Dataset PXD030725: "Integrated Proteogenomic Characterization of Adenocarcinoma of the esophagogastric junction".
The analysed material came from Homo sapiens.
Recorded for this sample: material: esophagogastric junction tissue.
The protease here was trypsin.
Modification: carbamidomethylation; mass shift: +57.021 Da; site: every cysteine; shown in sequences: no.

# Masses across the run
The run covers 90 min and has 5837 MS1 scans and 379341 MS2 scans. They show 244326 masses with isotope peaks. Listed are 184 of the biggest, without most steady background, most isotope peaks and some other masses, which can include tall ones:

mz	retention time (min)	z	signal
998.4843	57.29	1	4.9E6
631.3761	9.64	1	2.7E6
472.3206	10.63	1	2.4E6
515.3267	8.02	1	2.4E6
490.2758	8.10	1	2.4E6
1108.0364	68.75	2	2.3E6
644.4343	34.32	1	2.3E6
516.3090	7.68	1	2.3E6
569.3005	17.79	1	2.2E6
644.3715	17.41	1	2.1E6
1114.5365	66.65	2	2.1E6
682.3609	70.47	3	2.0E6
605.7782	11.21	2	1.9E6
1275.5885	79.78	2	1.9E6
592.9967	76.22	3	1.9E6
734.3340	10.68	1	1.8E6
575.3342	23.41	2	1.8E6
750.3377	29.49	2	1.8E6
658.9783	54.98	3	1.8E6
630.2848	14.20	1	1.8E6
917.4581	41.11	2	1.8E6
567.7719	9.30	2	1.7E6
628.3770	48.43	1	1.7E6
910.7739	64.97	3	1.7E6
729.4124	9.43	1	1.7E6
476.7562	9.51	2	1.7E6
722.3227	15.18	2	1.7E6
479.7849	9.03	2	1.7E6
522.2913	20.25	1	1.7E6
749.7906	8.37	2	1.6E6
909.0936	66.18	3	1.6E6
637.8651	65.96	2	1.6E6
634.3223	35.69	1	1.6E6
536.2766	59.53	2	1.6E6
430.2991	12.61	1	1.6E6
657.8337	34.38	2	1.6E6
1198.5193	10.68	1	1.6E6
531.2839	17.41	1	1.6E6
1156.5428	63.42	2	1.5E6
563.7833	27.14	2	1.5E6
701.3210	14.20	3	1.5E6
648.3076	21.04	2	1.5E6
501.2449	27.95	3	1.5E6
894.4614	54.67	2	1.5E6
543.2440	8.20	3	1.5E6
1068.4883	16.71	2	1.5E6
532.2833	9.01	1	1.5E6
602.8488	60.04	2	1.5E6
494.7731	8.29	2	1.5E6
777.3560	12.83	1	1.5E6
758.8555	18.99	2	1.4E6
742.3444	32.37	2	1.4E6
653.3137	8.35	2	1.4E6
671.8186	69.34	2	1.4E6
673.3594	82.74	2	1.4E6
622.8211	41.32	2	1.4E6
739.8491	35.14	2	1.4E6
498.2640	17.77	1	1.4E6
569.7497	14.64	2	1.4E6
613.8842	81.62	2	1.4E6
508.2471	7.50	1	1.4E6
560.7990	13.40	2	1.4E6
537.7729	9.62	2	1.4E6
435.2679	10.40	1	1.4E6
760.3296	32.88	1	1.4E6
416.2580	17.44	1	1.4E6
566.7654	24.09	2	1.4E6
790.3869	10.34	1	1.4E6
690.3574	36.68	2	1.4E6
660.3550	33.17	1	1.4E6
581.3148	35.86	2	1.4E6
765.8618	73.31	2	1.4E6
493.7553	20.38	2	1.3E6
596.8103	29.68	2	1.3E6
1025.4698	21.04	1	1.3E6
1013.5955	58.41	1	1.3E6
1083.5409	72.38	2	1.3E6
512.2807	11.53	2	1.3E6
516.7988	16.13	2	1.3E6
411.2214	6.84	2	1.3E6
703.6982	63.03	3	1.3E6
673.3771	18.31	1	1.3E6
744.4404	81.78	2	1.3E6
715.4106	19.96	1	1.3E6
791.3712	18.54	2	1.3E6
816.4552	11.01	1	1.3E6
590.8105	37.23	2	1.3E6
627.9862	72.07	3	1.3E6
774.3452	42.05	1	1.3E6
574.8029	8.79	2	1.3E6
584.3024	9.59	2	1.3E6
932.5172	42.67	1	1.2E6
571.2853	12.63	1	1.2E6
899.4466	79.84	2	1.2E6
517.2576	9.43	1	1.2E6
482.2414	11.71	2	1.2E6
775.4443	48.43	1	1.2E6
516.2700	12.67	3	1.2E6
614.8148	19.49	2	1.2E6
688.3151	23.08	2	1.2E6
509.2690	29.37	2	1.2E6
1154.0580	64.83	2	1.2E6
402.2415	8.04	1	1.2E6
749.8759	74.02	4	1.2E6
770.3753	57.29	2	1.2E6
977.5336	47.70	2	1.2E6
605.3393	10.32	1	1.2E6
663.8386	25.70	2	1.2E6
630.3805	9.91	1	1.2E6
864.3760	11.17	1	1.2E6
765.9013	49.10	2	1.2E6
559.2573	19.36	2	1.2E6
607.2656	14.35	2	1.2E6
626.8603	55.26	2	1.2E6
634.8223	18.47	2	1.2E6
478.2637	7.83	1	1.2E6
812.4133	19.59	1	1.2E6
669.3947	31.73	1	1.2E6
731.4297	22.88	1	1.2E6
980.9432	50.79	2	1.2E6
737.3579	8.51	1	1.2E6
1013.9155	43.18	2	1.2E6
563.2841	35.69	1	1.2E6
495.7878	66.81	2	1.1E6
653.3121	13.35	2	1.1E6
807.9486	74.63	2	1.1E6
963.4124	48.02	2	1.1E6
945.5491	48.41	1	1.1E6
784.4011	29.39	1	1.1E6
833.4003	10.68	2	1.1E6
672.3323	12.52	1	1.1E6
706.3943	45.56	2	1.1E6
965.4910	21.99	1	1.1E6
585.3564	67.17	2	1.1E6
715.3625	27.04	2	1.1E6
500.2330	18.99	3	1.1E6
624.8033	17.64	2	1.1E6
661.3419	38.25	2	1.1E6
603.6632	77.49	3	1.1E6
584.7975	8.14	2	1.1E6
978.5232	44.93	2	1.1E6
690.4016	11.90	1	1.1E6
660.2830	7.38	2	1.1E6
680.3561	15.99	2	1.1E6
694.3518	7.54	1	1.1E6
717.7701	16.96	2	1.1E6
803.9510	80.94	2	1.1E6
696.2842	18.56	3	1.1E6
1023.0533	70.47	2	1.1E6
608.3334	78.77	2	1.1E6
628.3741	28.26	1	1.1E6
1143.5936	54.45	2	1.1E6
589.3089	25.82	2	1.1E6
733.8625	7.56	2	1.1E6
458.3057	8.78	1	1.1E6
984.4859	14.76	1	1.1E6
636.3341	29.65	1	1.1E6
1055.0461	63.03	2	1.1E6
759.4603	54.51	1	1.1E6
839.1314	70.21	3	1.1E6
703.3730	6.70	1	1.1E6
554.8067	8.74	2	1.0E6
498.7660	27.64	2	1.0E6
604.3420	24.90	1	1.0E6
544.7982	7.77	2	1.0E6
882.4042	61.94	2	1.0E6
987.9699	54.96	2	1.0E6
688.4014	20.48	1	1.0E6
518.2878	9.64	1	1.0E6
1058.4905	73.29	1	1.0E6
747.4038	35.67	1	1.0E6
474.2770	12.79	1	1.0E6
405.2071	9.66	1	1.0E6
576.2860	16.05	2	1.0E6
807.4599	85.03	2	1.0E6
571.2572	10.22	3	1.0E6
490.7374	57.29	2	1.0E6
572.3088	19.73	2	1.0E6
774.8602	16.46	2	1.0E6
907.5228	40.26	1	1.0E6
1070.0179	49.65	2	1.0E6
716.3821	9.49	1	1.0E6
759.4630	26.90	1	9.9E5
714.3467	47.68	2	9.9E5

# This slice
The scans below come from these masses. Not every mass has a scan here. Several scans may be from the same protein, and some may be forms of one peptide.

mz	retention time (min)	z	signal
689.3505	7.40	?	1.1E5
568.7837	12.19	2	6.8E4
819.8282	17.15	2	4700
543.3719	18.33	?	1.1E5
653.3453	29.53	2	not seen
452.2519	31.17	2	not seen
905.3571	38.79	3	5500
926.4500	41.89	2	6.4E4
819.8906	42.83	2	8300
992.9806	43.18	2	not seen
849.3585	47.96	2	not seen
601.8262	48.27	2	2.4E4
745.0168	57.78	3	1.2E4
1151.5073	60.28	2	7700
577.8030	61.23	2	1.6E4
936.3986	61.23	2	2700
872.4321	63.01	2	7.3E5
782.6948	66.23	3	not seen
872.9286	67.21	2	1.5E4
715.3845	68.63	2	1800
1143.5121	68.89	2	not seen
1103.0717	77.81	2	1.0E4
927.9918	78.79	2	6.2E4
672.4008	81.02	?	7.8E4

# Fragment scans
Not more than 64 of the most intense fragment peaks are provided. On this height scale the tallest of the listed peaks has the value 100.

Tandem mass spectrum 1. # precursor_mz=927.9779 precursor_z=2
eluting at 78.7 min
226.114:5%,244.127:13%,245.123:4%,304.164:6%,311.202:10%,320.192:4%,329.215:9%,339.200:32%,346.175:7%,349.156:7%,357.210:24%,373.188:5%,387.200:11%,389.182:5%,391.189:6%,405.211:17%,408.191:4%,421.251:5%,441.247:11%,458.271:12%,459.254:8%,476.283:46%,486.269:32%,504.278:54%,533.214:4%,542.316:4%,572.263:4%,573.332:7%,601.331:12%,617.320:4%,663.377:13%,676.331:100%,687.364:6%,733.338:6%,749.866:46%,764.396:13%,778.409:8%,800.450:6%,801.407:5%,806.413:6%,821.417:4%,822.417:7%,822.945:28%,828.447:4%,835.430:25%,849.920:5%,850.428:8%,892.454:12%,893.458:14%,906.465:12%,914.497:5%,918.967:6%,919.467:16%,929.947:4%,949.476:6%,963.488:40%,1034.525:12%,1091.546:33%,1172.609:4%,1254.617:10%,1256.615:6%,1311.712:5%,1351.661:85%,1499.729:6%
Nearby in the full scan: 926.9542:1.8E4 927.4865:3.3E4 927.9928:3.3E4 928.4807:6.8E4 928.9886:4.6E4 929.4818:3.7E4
Assignments:
421.251: y3+ +FVR
663.377: y5+ +LE
778.409: y6+ +D
835.430: y7+ +G
906.465: y8+ +A
963.488: y9+ +G
1034.525: y10+ +A
1091.546: y11+ +G
1254.617: y12+ +Y
1351.661: y13+ +P
676.331: y13++
749.866: y14++ +F
806.413: y15++ +L
849.920: y16++ +S
244.127: b3+ +GVS
357.210: b4+ +L
504.278: b5+ +F
601.331: b6+ +P
764.396: b7+ +Y
821.417: b8+ +G
892.454: b9+ +A
949.476: b10+ +G
339.200: b4-H2O+
486.269: b5-H2O+
329.215: a4+
476.283: a5+
918.967: p-H2O++
919.467: p-NH3++
389.182: int(PYGA)
408.191: int(FPY)
850.428: y16++ iso1
Putative peptide: GVSLFPYGAGAGDLEFVR, 99%
From: Mucin-4 (MUC4, Q99102)

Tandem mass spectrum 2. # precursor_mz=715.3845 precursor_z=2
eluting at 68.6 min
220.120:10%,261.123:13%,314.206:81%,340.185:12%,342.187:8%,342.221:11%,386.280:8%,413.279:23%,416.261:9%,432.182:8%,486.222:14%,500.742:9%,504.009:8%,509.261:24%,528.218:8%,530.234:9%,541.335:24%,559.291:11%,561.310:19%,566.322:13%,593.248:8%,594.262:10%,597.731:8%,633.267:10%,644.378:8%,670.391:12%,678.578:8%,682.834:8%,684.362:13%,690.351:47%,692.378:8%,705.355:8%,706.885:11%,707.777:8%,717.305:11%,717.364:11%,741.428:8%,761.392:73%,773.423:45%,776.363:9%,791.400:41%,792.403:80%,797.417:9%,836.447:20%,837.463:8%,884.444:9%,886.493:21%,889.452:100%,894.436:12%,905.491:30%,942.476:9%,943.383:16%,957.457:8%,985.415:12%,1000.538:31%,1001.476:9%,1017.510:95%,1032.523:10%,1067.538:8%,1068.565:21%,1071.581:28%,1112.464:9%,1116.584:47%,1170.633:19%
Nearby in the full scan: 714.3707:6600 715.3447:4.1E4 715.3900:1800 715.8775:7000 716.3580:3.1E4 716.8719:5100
Assignments:
561.310: y4+
690.351: y5+ +E
761.392: y6+ +A
889.452: y7+ +Q
1017.510: y8+ +Q
509.261: y8++
1116.584: y9+ +V
314.206: b3+ +SLL
413.279: b4+ +V
541.335: b5+ +Q
500.742: y8-NH3++
706.885: p-NH3++
Putative peptide: SLLVQQAESWIR, 99%
From: Mucin-4 (MUC4, Q99102)

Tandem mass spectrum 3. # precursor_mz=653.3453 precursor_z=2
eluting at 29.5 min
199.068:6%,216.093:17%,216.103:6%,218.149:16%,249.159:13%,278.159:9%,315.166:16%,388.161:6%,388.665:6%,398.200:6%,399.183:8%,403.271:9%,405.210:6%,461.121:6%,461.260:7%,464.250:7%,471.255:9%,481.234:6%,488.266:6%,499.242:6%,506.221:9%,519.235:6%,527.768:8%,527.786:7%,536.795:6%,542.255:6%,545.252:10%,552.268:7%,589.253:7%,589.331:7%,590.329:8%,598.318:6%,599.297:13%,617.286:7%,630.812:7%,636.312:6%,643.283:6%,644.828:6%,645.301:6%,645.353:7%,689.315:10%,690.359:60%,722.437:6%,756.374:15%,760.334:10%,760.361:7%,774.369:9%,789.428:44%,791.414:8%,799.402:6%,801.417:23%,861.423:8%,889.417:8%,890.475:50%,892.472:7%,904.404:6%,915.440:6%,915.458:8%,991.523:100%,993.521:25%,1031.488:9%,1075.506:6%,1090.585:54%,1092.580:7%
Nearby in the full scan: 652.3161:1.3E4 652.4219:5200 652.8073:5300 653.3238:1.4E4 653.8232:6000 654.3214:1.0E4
Assignments:
218.149: y2+ +AK
690.359: y6+
789.428: y7+ +V
890.475: y8+ +T
991.523: y9+ +T
1090.585: y10+ +V
315.166: b3+ +SQV
536.795: y10-H2O++
199.068: b2-NH3+
398.200: b4-H2O+
399.183: b4-NH3+
598.318: b6-H2O+
599.297: b6-NH3+
644.828: p-NH3++
388.161: int(VCQ)
Putative peptide: SQVTTVCQALAK, 99%
From: Palmitoyl-protein thioesterase 1 (PPT1, P50897)

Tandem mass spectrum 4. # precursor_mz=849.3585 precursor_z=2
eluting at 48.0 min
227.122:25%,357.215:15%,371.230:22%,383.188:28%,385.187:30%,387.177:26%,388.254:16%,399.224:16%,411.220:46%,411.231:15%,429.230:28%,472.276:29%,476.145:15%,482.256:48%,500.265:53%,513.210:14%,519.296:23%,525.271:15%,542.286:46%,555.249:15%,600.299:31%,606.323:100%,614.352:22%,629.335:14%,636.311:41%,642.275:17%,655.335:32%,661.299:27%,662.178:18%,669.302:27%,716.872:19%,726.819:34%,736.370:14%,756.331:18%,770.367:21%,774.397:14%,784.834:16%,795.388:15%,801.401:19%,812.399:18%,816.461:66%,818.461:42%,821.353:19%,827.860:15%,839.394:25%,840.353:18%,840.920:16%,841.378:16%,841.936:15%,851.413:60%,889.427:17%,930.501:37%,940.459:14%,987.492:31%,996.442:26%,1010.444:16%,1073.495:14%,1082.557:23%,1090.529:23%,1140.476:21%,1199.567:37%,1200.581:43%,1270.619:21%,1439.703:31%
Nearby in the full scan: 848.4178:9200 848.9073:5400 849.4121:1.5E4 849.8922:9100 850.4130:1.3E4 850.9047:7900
Assignments:
388.254: y4+
519.296: y5+ +M
606.323: y6+ +S
816.461: y8+ +PL
930.501: y9+ +N
1090.529: y10+ +C
669.302: y12++ +SC
726.819: y13++ +D
371.230: y4-NH3+
1073.495: y10-NH3+
840.353: p-H2O++
Putative peptide: GMGDSCCNPLSMGAIK, 99%
From: Palmitoyl-protein thioesterase 1 (PPT1, P50897)

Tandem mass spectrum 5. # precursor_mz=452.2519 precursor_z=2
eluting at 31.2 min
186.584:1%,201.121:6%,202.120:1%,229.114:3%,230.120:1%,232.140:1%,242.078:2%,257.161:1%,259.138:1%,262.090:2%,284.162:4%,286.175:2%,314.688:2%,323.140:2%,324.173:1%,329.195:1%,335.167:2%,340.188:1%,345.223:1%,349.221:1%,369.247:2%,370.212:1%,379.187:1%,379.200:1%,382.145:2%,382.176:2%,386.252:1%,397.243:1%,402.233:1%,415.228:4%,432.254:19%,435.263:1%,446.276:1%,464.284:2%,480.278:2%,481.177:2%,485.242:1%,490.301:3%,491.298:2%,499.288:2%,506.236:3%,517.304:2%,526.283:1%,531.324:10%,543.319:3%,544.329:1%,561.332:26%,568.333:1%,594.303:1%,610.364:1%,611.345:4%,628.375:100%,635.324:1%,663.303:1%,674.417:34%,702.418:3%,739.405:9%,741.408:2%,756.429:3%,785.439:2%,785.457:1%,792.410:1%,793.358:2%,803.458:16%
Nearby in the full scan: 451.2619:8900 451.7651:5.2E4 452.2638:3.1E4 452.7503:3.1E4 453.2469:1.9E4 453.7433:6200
Assignments:
232.140: y2+ +GR
345.223: y3+ +I
432.254: y4+ +S
531.324: y5+ +V
628.375: y6+ +P
314.688: y6++
756.429: y7+ +Q
415.228: y4-NH3+
257.161: y5-H2O++
610.364: y6-H2O+
611.345: y6-NH3+
739.405: y7-NH3+
370.212: y7-NH3++
201.121: int(SI)
284.162: int(PVS)
397.243: int(PVSI)
Putative peptide: FQPVSIGR, 99%
From: Mucin-4 (MUC4, Q99102)

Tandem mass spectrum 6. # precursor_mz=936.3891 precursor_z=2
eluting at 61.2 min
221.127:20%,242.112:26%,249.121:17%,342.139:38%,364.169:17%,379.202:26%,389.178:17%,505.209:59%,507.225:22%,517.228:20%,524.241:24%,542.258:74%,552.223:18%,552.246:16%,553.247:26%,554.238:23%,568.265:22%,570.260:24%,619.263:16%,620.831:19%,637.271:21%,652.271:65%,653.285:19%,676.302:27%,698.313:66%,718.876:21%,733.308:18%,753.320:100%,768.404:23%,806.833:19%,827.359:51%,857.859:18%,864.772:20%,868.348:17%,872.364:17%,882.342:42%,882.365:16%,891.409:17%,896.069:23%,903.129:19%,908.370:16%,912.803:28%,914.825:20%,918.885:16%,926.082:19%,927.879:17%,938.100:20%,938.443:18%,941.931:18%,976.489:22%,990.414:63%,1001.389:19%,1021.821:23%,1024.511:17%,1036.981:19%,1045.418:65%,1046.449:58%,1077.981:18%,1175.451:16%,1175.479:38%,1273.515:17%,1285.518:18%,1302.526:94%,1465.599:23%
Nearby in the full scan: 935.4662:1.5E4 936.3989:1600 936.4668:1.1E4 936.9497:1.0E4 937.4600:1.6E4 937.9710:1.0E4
Assignments:
342.139: y3+ +GEH
505.209: y4+ +Y
652.271: y5+ +F
753.320: y6+ +T
882.365: y7+ +E
1045.418: y8+ +Y
1302.526: y10+ +QE
1465.599: y11+ +Y
733.308: y11++
806.833: y12++ +F
570.260: b5+
698.313: b6+ +Q
827.359: b7+ +E
990.414: b8+ +Y
1285.518: y10-NH3+
242.112: b3-H2O+
389.178: b4-H2O+
552.246: b5-H2O+
542.258: a5+
927.879: p-NH3++
221.127: int(TF-CO)
249.121: int(TF)
Putative peptide: GTTFYQEYETFYGEH, 99%
From: Mucin-4 (MUC4, Q99102)

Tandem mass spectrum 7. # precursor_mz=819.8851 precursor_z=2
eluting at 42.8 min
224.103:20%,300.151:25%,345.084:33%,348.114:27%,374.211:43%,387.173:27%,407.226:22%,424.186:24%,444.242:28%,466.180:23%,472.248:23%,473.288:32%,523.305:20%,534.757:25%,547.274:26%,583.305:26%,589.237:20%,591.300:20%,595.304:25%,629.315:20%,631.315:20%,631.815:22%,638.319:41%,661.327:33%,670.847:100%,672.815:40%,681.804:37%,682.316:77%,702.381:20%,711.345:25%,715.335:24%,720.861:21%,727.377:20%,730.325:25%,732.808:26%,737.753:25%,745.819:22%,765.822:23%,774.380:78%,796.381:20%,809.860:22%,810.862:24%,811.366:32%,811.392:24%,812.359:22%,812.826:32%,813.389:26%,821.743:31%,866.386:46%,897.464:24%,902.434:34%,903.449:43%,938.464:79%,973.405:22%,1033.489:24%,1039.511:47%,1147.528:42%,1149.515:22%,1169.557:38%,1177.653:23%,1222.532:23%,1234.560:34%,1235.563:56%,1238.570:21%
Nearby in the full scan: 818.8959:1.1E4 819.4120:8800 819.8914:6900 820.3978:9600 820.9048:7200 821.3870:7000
Assignments:
374.211: y3+ +AQR
473.288: y4+ +V
774.380: y6+ +WD
902.434: y7+ +Q
1033.489: y8+ +M
1147.528: y10+ +GG
1234.560: y11+ +S
681.804: y12++ +Q
672.815: y12-H2O++
810.862: p-H2O++
811.366: p-NH3++
Putative peptide: LYQSGGMQWDVAQR, 99%
From: Mucin-4 (MUC4, Q99102)

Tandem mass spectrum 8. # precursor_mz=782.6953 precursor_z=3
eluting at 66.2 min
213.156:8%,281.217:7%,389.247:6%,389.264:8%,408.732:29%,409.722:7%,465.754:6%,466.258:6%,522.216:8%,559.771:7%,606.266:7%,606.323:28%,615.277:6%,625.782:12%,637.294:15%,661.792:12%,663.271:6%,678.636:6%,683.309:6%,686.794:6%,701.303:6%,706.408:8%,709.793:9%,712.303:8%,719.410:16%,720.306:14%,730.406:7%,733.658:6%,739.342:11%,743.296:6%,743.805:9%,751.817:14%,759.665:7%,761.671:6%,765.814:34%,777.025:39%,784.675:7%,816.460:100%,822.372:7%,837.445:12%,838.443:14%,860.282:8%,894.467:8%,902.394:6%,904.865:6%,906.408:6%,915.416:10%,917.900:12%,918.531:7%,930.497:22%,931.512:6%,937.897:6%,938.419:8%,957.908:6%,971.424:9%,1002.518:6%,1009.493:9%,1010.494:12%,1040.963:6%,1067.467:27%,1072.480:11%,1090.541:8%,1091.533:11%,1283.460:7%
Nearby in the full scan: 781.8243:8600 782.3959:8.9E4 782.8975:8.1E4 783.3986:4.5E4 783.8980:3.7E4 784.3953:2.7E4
Against scan 4, this peptide measures about 648.36 Da heavier. Shared peaks include scan 4's y6+, y8+, y9+ and y10+.
Assignments:
606.323: y6+
719.410: y7+ +L
816.460: y8+ +P
408.732: y8++
930.497: y9+ +N
465.754: y9++
1090.541: y10+ +C
625.782: y11++ +C
917.900: y17++
1067.467: y19++ +IW
213.156: b2+ +LV
706.408: b6+
837.445: b7+ +M
894.467: b8+ +G
1009.493: b9+ +D
765.814: b13++
971.424: b17-NH3++
777.025: p-NH3+++
466.258: y9++ iso1
Putative peptide: LVIWHGMGDSCCNPLSMGAIK, 99%
From: Palmitoyl-protein thioesterase 1 (PPT1, P50897)

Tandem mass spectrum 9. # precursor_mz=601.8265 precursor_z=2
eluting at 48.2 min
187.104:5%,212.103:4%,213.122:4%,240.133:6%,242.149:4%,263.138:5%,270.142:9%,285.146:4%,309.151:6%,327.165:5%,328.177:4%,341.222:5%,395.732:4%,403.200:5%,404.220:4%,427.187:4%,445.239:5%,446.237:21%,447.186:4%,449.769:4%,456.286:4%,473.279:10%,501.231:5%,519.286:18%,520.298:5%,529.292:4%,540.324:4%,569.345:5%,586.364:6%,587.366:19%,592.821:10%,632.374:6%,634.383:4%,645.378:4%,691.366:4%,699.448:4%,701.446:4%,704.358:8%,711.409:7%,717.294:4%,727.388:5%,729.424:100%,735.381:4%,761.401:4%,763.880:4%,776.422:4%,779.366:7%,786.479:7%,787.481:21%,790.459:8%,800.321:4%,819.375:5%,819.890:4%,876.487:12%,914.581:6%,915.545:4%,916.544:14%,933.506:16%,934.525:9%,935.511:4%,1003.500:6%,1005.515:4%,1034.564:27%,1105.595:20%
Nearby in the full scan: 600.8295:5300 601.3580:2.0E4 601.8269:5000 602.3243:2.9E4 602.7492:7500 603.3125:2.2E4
Assignments:
519.286: y5+
632.374: y6+ +L
729.424: y7+ +P
876.487: y8+ +F
933.506: y9+ +G
1034.564: y10+ +T
1105.595: y11+ +A
270.142: b3+ +PAT
327.165: b4+ +G
445.239: y4-NH3+
711.409: y7-H2O+
309.151: b4-H2O+
242.149: a3+
592.821: p-H2O++
Putative peptide: PATGFPLGSSLR, 99%
From: Mucin-4 (MUC4, Q99102)

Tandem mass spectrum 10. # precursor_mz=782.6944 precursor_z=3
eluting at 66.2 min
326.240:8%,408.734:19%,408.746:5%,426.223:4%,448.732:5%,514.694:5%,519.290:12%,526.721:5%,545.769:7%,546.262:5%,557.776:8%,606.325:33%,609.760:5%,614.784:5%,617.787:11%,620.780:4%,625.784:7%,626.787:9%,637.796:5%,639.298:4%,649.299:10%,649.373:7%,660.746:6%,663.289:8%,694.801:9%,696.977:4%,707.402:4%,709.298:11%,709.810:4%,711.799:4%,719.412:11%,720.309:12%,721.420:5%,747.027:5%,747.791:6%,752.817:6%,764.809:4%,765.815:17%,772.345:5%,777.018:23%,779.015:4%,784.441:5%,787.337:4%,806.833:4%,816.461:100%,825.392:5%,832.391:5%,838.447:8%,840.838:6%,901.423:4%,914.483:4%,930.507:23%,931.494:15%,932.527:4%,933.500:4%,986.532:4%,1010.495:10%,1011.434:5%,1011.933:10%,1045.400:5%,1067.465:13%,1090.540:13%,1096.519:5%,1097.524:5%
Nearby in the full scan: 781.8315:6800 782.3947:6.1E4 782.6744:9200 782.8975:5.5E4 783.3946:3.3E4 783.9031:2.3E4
The same precursor as scan 8 and at about the same time. Recurring here: scan 8's y6+, y7+, y8+, y8++, y9+, y10+, y11++ and y19++.
Assignments:
519.290: y5+
606.325: y6+ +S
719.412: y7+ +L
816.461: y8+ +P
408.734: y8++
930.507: y9+ +N
1090.540: y10+ +C
545.769: y10++
625.784: y11++ +C
1067.465: y19++
326.240: b3+ +LVI
649.373: b5+ +WH
1096.519: b10+
765.815: b13++ +CCN
840.838: y16-NH3++
777.018: p-NH3+++
1097.524: b10+ iso1
Putative peptide: LVIWHGMGDSCCNPLSMGAIK, 99%
From: Palmitoyl-protein thioesterase 1 (PPT1, P50897)

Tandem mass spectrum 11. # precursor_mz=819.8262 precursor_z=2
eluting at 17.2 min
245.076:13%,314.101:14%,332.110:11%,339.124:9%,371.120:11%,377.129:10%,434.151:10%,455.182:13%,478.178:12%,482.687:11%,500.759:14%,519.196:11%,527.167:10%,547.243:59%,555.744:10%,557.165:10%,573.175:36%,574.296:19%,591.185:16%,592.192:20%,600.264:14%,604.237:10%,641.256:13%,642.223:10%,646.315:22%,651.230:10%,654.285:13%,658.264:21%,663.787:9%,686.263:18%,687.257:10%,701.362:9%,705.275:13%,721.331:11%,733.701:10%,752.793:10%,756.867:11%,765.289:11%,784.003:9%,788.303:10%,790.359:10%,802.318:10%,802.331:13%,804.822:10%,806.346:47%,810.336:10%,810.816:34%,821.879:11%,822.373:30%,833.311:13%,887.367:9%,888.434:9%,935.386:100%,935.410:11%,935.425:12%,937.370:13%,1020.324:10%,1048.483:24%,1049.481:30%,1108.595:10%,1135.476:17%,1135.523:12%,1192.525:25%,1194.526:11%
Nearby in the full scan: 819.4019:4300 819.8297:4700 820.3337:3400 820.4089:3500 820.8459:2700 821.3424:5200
Assignments:
547.243: y4+
646.315: y5+ +V
806.346: y6+ +C
935.386: y7+ +E
1048.483: y8+ +I
1135.523: y9+ +S
1192.525: y10+ +G
654.285: y11++ +D
245.076: b2+ +ED
332.110: b3+ +S
591.185: b6+ +DGS
833.311: b8+ +IE
314.101: b3-H2O+
573.175: b6-H2O+
686.263: b7-H2O+
810.816: p-H2O++
1049.481: y8+ iso1
Putative peptide: EDSDGSIECVNEER, 99%
From: Integrin alpha-11 (ITGA11, Q9UKX5)

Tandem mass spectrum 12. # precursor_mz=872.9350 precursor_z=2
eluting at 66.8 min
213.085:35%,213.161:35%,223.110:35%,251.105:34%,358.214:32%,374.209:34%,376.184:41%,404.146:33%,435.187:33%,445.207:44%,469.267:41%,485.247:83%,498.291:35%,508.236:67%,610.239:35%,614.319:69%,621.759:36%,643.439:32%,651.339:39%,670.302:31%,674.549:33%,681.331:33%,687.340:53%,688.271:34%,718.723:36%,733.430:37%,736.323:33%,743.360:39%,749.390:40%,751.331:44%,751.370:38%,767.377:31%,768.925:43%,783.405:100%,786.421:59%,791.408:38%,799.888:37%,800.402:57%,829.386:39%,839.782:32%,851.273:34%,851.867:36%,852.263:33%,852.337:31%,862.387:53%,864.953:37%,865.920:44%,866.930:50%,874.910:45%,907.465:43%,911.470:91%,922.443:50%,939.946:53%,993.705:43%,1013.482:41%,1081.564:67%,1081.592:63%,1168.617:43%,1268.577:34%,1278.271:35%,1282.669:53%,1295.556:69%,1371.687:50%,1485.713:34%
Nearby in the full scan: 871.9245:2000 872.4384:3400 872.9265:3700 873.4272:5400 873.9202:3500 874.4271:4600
Assignments:
485.247: y3+ +FYR
783.405: y6+ +GLQ
911.470: y7+ +Q
1081.592: y9+ +GL
1168.617: y10+ +S
1282.669: y11+ +N
376.184: b3+ +FLN(deam)
445.207: b4-H2O+
Putative peptide: FLN(deam)SNSGLQGLQFYR, 90%
From: Mucin-4 (MUC4, Q99102)

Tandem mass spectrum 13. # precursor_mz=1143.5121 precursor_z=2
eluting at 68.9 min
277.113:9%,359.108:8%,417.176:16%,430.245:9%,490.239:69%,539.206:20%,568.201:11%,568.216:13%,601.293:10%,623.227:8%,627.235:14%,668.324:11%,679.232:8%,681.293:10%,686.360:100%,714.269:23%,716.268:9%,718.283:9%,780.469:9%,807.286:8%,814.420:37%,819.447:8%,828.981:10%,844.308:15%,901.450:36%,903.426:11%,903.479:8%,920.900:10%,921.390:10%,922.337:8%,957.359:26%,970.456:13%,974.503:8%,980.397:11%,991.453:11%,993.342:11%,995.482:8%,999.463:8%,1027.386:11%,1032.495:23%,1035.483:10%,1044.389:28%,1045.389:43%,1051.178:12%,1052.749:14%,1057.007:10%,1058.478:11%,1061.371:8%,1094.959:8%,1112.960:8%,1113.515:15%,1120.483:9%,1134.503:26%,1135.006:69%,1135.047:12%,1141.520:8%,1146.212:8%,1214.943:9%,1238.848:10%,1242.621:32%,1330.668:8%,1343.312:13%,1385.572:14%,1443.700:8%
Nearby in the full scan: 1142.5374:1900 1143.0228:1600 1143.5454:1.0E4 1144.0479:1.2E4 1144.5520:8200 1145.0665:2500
Assignments:
490.239: y3+ +WER
686.360: y5+ +PV
814.420: y6+ +Q
901.450: y7+ +S
1032.495: y8+ +M
1242.621: y10+ +PL
1443.700: y12+ +NS
970.456: y16++
714.269: b7+
957.359: b9+ +EN
1044.389: b10+ +S
1385.572: b13+ +PLM
1134.503: p-H2O++
1135.006: p-NH3++
Putative peptide: SSGDGYFENSPLMSQPVWER, 99%
From: Mucin-4 (MUC4, Q99102)

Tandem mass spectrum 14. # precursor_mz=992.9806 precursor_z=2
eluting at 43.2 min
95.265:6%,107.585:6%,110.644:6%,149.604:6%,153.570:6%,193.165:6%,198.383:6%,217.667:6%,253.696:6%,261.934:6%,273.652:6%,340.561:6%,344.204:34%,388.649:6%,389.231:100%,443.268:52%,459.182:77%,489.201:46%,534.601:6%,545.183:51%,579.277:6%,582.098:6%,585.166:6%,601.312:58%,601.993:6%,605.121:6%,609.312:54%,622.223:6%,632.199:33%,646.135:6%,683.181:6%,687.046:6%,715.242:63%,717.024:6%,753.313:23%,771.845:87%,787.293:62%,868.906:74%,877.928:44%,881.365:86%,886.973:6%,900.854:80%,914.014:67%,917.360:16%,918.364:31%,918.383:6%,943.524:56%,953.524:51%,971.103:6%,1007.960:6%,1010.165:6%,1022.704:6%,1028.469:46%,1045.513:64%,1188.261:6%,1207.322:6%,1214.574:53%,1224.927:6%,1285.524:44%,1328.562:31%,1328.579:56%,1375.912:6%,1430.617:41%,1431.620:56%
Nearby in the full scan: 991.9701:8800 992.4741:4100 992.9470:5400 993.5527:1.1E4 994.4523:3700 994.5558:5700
Assignments:
601.312: y5+
1328.562: y12+
771.845: y14++ +IT
877.928: y16++ +IV
344.204: b3+ +VMI
443.268: b4+ +V
1045.513: b10+
868.906: y16-H2O++
Putative peptide: VMIVITDGESHDSPDLEK, 90%
From: Integrin alpha-11 (ITGA11, Q9UKX5)

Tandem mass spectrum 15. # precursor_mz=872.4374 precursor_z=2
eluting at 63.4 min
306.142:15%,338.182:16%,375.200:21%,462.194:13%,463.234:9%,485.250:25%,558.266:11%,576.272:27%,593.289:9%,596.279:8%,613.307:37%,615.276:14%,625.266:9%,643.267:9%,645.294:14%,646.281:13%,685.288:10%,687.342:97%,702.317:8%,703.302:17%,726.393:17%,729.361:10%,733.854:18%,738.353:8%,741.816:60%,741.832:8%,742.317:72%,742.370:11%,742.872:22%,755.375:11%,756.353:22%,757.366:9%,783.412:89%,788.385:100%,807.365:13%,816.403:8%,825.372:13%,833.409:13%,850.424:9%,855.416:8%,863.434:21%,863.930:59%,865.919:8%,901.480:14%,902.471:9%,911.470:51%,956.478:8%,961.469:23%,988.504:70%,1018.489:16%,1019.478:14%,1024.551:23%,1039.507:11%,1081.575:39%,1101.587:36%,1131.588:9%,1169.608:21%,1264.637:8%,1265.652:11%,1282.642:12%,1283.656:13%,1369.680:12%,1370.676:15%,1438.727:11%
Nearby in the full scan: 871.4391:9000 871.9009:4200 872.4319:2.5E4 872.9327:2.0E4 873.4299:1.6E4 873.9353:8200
Relative to scan 12, this peptide measures about 1.00 Da lighter. Shared peaks include scan 12's y3+, y6+, y7+, y9+ and y11+.
Assignments:
338.182: y2+ +YR
485.250: y3+ +F
613.307: y4+ +Q
726.393: y5+ +L
783.412: y6+ +G
911.470: y7+ +Q
1024.551: y8+ +L
1081.575: y9+ +G
1282.642: y11+ +NS
1369.680: y12+ +S
742.370: y13++ +N
375.200: b3+ +FLN
576.272: b5+ +SN
833.409: b8+ +SGL
961.469: b9+ +Q
1018.489: b10+ +G
1131.588: b11+ +L
596.279: y4-NH3+
1264.637: y11-H2O+
733.854: y13-NH3++
558.266: b5-H2O+
645.294: b6-H2O+
646.281: b6-NH3+
702.317: b7-H2O+
703.302: b7-NH3+
863.434: p-H2O++
863.930: p-NH3++
1283.656: y11+ iso1
1370.676: y12+ iso1
Putative peptide: FLNSNSGLQGLQFYR, 99%
From: Mucin-4 (MUC4, Q99102)
Looks chimeric with: YAASSYLSLTPEQWK, charge 2, m/z 872.43; its peaks: b3+ 306.142, b6+ 643.267, y5+ 687.342, b7+ 756.353, y7+ 901.480, y8+ 988.504, y9+ 1101.587

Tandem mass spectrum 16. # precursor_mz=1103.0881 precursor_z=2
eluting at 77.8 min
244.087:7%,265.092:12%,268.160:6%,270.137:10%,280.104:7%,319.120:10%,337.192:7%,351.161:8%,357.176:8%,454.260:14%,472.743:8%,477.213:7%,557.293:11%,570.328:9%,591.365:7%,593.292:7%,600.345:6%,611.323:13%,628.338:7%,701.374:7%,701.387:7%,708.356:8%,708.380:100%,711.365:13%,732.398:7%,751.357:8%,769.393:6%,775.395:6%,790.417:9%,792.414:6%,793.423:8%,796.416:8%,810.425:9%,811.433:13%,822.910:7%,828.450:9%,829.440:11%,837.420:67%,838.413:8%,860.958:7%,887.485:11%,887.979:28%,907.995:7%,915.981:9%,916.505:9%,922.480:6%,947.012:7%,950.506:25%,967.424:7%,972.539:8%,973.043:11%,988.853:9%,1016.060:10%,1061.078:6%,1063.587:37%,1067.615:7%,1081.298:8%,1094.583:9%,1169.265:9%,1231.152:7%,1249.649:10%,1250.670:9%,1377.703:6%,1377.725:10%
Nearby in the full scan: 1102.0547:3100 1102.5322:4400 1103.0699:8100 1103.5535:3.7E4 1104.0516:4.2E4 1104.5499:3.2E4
Assignments:
611.323: y5+
708.380: y6+ +P
837.420: y7+ +E
950.506: y8+ +L
1063.587: y9+ +L
1249.649: y10+ +W
1377.725: y11+ +Q
887.485: y15++
915.981: y16++ +G
972.539: y17++ +L
1016.060: y18++ +S
628.338: b7+
828.450: b9+ +TV
357.176: b4-H2O+
711.365: b8-H2O+
810.425: b9-H2O+
1094.583: p-NH3++
973.043: y17++ iso1
Putative peptide: SSSLGPVTVQWLLEPHDAIR, 99%
From: Mucin-4 (MUC4, Q99102)

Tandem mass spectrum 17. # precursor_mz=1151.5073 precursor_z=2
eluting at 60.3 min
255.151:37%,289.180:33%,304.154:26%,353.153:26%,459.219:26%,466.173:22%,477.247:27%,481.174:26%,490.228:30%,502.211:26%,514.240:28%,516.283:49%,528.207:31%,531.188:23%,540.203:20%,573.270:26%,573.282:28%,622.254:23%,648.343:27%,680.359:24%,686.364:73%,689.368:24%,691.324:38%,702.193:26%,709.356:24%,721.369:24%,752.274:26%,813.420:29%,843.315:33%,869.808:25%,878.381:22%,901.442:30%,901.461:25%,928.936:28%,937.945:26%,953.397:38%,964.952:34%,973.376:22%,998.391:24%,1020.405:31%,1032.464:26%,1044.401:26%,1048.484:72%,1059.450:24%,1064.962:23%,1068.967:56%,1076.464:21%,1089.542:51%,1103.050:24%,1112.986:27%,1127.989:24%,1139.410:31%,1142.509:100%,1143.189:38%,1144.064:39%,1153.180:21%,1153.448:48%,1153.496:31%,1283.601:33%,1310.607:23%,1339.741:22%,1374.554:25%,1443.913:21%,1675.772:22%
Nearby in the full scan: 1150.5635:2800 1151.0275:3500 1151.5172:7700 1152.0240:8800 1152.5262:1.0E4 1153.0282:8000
Assignments:
686.364: y5+
901.461: y7+ +SQ
1048.484: y8+ +M(ox)
843.315: b8+
1044.401: b10+ +NS
1142.509: p-H2O++
Putative peptide: SSGDGYFENSPLM(ox)SQPVWER, 45%
From: Mucin-4 (MUC4, Q99102), if the peptide is right

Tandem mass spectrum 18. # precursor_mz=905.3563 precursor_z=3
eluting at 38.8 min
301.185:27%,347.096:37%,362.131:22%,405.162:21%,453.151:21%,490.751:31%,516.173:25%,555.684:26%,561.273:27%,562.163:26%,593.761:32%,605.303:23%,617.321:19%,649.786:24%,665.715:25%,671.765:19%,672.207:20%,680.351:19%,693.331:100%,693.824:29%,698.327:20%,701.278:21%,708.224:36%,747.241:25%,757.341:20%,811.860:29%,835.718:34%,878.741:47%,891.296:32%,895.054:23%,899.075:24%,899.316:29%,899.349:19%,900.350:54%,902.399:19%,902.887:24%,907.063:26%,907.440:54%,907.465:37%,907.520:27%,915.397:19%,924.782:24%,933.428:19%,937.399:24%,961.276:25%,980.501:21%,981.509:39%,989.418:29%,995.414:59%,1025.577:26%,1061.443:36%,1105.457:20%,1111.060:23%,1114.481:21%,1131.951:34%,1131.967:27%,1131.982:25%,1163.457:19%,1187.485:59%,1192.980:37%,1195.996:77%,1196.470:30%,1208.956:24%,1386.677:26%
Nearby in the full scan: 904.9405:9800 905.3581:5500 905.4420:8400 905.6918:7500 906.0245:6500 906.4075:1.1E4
Assignments:
301.185: y3+ +PGK
980.501: y9+
490.751: y9++
757.341: y13++
937.399: y16++ +ACE
1195.996: y21++
453.151: b3+ +YCE
1187.485: y21-NH3++
708.224: b6-H2O+
899.349: p-H2O+++
Putative peptide: YCEGSEDACEEPCFPSVHCVPGK, 90%
From: Mucin-4 (MUC4, Q99102)

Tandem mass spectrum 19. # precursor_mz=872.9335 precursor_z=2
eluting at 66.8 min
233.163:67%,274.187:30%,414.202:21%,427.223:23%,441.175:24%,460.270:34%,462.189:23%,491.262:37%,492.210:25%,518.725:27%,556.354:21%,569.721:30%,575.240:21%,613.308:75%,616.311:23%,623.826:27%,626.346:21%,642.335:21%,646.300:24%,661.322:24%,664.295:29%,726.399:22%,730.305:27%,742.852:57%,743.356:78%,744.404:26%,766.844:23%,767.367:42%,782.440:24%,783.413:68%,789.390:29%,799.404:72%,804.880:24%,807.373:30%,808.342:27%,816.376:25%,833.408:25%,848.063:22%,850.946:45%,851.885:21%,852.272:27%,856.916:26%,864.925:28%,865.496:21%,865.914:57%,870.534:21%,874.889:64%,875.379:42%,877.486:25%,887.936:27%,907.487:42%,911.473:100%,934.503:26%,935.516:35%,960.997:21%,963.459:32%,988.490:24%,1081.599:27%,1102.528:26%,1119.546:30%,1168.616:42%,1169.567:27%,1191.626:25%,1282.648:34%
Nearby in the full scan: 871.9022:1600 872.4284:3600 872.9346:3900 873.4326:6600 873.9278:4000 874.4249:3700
Same precursor as scan 12 and at about the same time. Recurring here: scan 12's y6+, y7+, y9+, y10+ and y11+.
Assignments:
613.308: y4+
726.399: y5+ +L
783.413: y6+ +G
911.473: y7+ +Q
1081.599: y9+ +GL
1168.616: y10+ +S
1282.648: y11+ +N
742.852: y13++ +N(deam)S
799.404: y14++ +L
664.295: b6+
816.376: b8-H2O+
233.163: a2+
743.356: y13++ iso1
Putative peptide: FLN(deam)SNSGLQGLQFYR, 85%; or FLNSN(deam)SGLQGLQFYR, 5%
Localization is not certain.
From: Mucin-4 (MUC4, Q99102)

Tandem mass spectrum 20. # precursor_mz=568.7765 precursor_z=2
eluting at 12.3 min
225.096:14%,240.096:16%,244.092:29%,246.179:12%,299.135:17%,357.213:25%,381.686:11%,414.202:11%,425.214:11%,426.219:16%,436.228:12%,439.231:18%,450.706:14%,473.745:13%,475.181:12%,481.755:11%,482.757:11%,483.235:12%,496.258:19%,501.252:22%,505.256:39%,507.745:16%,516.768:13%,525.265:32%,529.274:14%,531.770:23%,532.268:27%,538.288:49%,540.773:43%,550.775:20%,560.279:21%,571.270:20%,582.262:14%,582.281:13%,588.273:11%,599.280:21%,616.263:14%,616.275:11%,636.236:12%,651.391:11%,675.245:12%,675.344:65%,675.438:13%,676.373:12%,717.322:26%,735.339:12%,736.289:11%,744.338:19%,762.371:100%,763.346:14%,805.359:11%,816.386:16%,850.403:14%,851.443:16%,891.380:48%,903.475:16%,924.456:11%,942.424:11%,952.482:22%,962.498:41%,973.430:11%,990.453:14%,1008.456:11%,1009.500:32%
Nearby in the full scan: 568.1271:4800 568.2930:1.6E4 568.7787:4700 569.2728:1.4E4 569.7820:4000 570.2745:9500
Assignments:
246.179: y2+ +VK
538.288: y4+ +YE
675.344: y5+ +H
762.371: y6+ +S
381.686: y6++
962.498: y8+ +SL
481.755: y8++
525.265: y9++ +S
599.280: b6+
891.380: b8+ +YE
990.453: b9+ +V
357.213: y3-H2O+
244.092: b3-H2O+
744.338: b7-H2O+
560.279: p-NH3++
425.214: int(SLSH)
Putative peptide: SSSLSHYEVK, 99%
From: Integrin alpha-11 (ITGA11, Q9UKX5)

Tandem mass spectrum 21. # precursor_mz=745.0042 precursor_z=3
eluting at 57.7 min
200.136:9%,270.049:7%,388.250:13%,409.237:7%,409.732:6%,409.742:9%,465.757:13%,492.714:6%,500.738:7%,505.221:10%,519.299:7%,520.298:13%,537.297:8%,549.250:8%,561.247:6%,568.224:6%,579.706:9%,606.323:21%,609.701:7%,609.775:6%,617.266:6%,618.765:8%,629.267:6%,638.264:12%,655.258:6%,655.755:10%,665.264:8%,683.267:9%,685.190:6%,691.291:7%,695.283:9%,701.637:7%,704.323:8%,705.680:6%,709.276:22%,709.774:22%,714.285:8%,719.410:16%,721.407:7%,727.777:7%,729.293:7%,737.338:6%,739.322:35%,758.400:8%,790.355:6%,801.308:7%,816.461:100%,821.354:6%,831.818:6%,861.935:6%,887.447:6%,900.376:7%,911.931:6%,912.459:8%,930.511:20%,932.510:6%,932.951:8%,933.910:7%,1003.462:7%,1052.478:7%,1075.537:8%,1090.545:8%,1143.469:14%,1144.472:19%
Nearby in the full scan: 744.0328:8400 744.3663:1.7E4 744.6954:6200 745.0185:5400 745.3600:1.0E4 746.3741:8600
Compared with scan 10, this peptide measures about 113.07 Da lighter. Shared peaks include scan 10's y5+, y6+, y7+, y8+, y9+ and y10+. Moved by the same mass, divided by the ion's charge: scan 10's b13++ to 709.276 (b12++ here).
Assignments:
388.250: y4+
519.299: y5+ +M
606.323: y6+ +S
719.410: y7+ +L
816.461: y8+ +P
930.511: y9+ +N
465.757: y9++
1090.545: y10+ +C
1143.469: b10+
709.276: b12++ +CN
617.266: y11-NH3++
739.322: p-NH3+++
709.774: b12++ iso1
1144.472: b10+ iso1
Putative peptide: VIWHGMGDSCCNPLSMGAIK, 90%
From: Palmitoyl-protein thioesterase 1 (PPT1, P50897)

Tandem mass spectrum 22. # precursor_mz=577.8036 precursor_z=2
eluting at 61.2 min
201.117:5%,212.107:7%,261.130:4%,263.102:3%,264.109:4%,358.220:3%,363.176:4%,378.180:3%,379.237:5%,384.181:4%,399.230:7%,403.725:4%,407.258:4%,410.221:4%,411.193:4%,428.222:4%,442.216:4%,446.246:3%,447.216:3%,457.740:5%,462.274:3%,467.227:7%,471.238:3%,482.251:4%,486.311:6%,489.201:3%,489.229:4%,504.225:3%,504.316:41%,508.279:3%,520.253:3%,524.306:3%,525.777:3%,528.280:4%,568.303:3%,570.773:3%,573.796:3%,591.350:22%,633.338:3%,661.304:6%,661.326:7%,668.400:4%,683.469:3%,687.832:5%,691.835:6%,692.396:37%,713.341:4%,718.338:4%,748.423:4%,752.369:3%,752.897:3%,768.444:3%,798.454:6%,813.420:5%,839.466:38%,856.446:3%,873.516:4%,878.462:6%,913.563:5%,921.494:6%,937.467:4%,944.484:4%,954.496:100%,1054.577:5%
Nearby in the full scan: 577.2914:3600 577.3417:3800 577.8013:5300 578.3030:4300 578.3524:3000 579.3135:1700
Assignments:
504.316: y4+
591.350: y5+ +S
692.396: y6+ +T
839.466: y7+ +F
954.496: y8+ +D
937.467: y8-NH3+
263.102: int(DF)
Putative peptide: TVDFTSPLFK, 99%
From: Mucin-4 (MUC4, Q99102)

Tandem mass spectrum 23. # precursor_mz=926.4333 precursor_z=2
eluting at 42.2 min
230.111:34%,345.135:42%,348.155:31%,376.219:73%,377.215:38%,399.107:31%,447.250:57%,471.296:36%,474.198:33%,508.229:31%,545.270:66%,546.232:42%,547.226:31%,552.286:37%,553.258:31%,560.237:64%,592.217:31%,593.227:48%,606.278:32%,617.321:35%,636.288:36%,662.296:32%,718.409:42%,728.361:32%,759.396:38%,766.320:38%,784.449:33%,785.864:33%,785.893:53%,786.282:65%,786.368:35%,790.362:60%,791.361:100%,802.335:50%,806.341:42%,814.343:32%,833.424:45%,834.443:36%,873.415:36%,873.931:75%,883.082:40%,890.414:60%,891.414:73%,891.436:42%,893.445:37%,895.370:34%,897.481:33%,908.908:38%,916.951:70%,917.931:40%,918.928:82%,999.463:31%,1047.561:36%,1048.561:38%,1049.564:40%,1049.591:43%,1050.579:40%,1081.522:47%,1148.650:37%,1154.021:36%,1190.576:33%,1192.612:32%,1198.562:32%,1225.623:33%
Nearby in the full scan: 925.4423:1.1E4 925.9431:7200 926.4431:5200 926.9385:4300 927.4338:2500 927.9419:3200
Assignments:
636.288: y6+
790.362: y8+ +GP
891.414: y9+ +T
1190.576: y12+ +EVA
791.361: b8+
890.414: b9+ +V
873.415: y9-H2O+
873.931: y18-H2O++
1198.562: b13-H2O+
917.931: p-NH3++
Putative peptide: SGSSIMVEVATGPSDSATR, 90%
From: Signal peptide peptidase-like 2B (SPPL2B, Q8TCT7)
Looks chimeric with: DQTDDQVTIDSALATQK, charge 2, m/z 924.94; its peaks: b3+ 345.135, y3+ 376.219, y4+ 447.250, y7+ 718.409, y10+ 1047.561

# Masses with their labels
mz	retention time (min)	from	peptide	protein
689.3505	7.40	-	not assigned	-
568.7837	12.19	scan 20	SSSLSHYEVK	ITGA11
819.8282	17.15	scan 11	EDSDGSIECVNEER	ITGA11
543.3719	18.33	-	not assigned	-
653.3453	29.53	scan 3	SQVTTVCQALAK	PPT1
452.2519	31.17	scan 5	FQPVSIGR	MUC4
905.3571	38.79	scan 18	YCEGSEDACEEPCFPSVHCVPGK	MUC4
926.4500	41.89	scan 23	SGSSIMVEVATGPSDSATR	SPPL2B
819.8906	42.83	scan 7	LYQSGGMQWDVAQR	MUC4
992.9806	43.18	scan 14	VMIVITDGESHDSPDLEK	ITGA11
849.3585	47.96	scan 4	GMGDSCCNPLSMGAIK	PPT1
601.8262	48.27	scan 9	PATGFPLGSSLR	MUC4
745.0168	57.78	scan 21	VIWHGMGDSCCNPLSMGAIK	PPT1
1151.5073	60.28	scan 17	SSGDGYFENSPLM(ox)SQPVWER (only a guess)	MUC4, if the peptide is right
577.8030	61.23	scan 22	TVDFTSPLFK	MUC4
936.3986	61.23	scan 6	GTTFYQEYETFYGEH	MUC4
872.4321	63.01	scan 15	FLNSNSGLQGLQFYR	MUC4
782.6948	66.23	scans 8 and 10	LVIWHGMGDSCCNPLSMGAIK	PPT1
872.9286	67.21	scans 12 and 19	FLN(deam)SNSGLQGLQFYR	MUC4
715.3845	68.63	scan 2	SLLVQQAESWIR	MUC4
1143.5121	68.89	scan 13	SSGDGYFENSPLMSQPVWER	MUC4
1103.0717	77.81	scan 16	SSSLGPVTVQWLLEPHDAIR	MUC4
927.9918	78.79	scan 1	GVSLFPYGAGAGDLEFVR	MUC4
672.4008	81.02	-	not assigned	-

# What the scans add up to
- Scans 1, 2, 5, 6, 7, 9, 12, 13, 15, 16, 18, 19 and 22: 11 peptides of Mucin-4 (MUC4, Q99102). These scans cover residues 4315-4332, 4334-4355, 4409-4435, 4486-4499, 4509-4528, 4534-4548, 4594-4601, 4744-4763 and 5070-5092 of its 5412 residues. Scan 17 may belong here too.
- Scans 3, 4, 8, 10 and 21: 4 peptides of Palmitoyl-protein thioesterase 1 (PPT1, P50897). These scans cover residues 35-55 and 90-101 of its 306 residues.
- Scans 11, 14 and 20: 3 peptides of Integrin alpha-11 (ITGA11, Q9UKX5). These scans cover residues 265-282, 873-886 and 962-971 of its 1188 residues.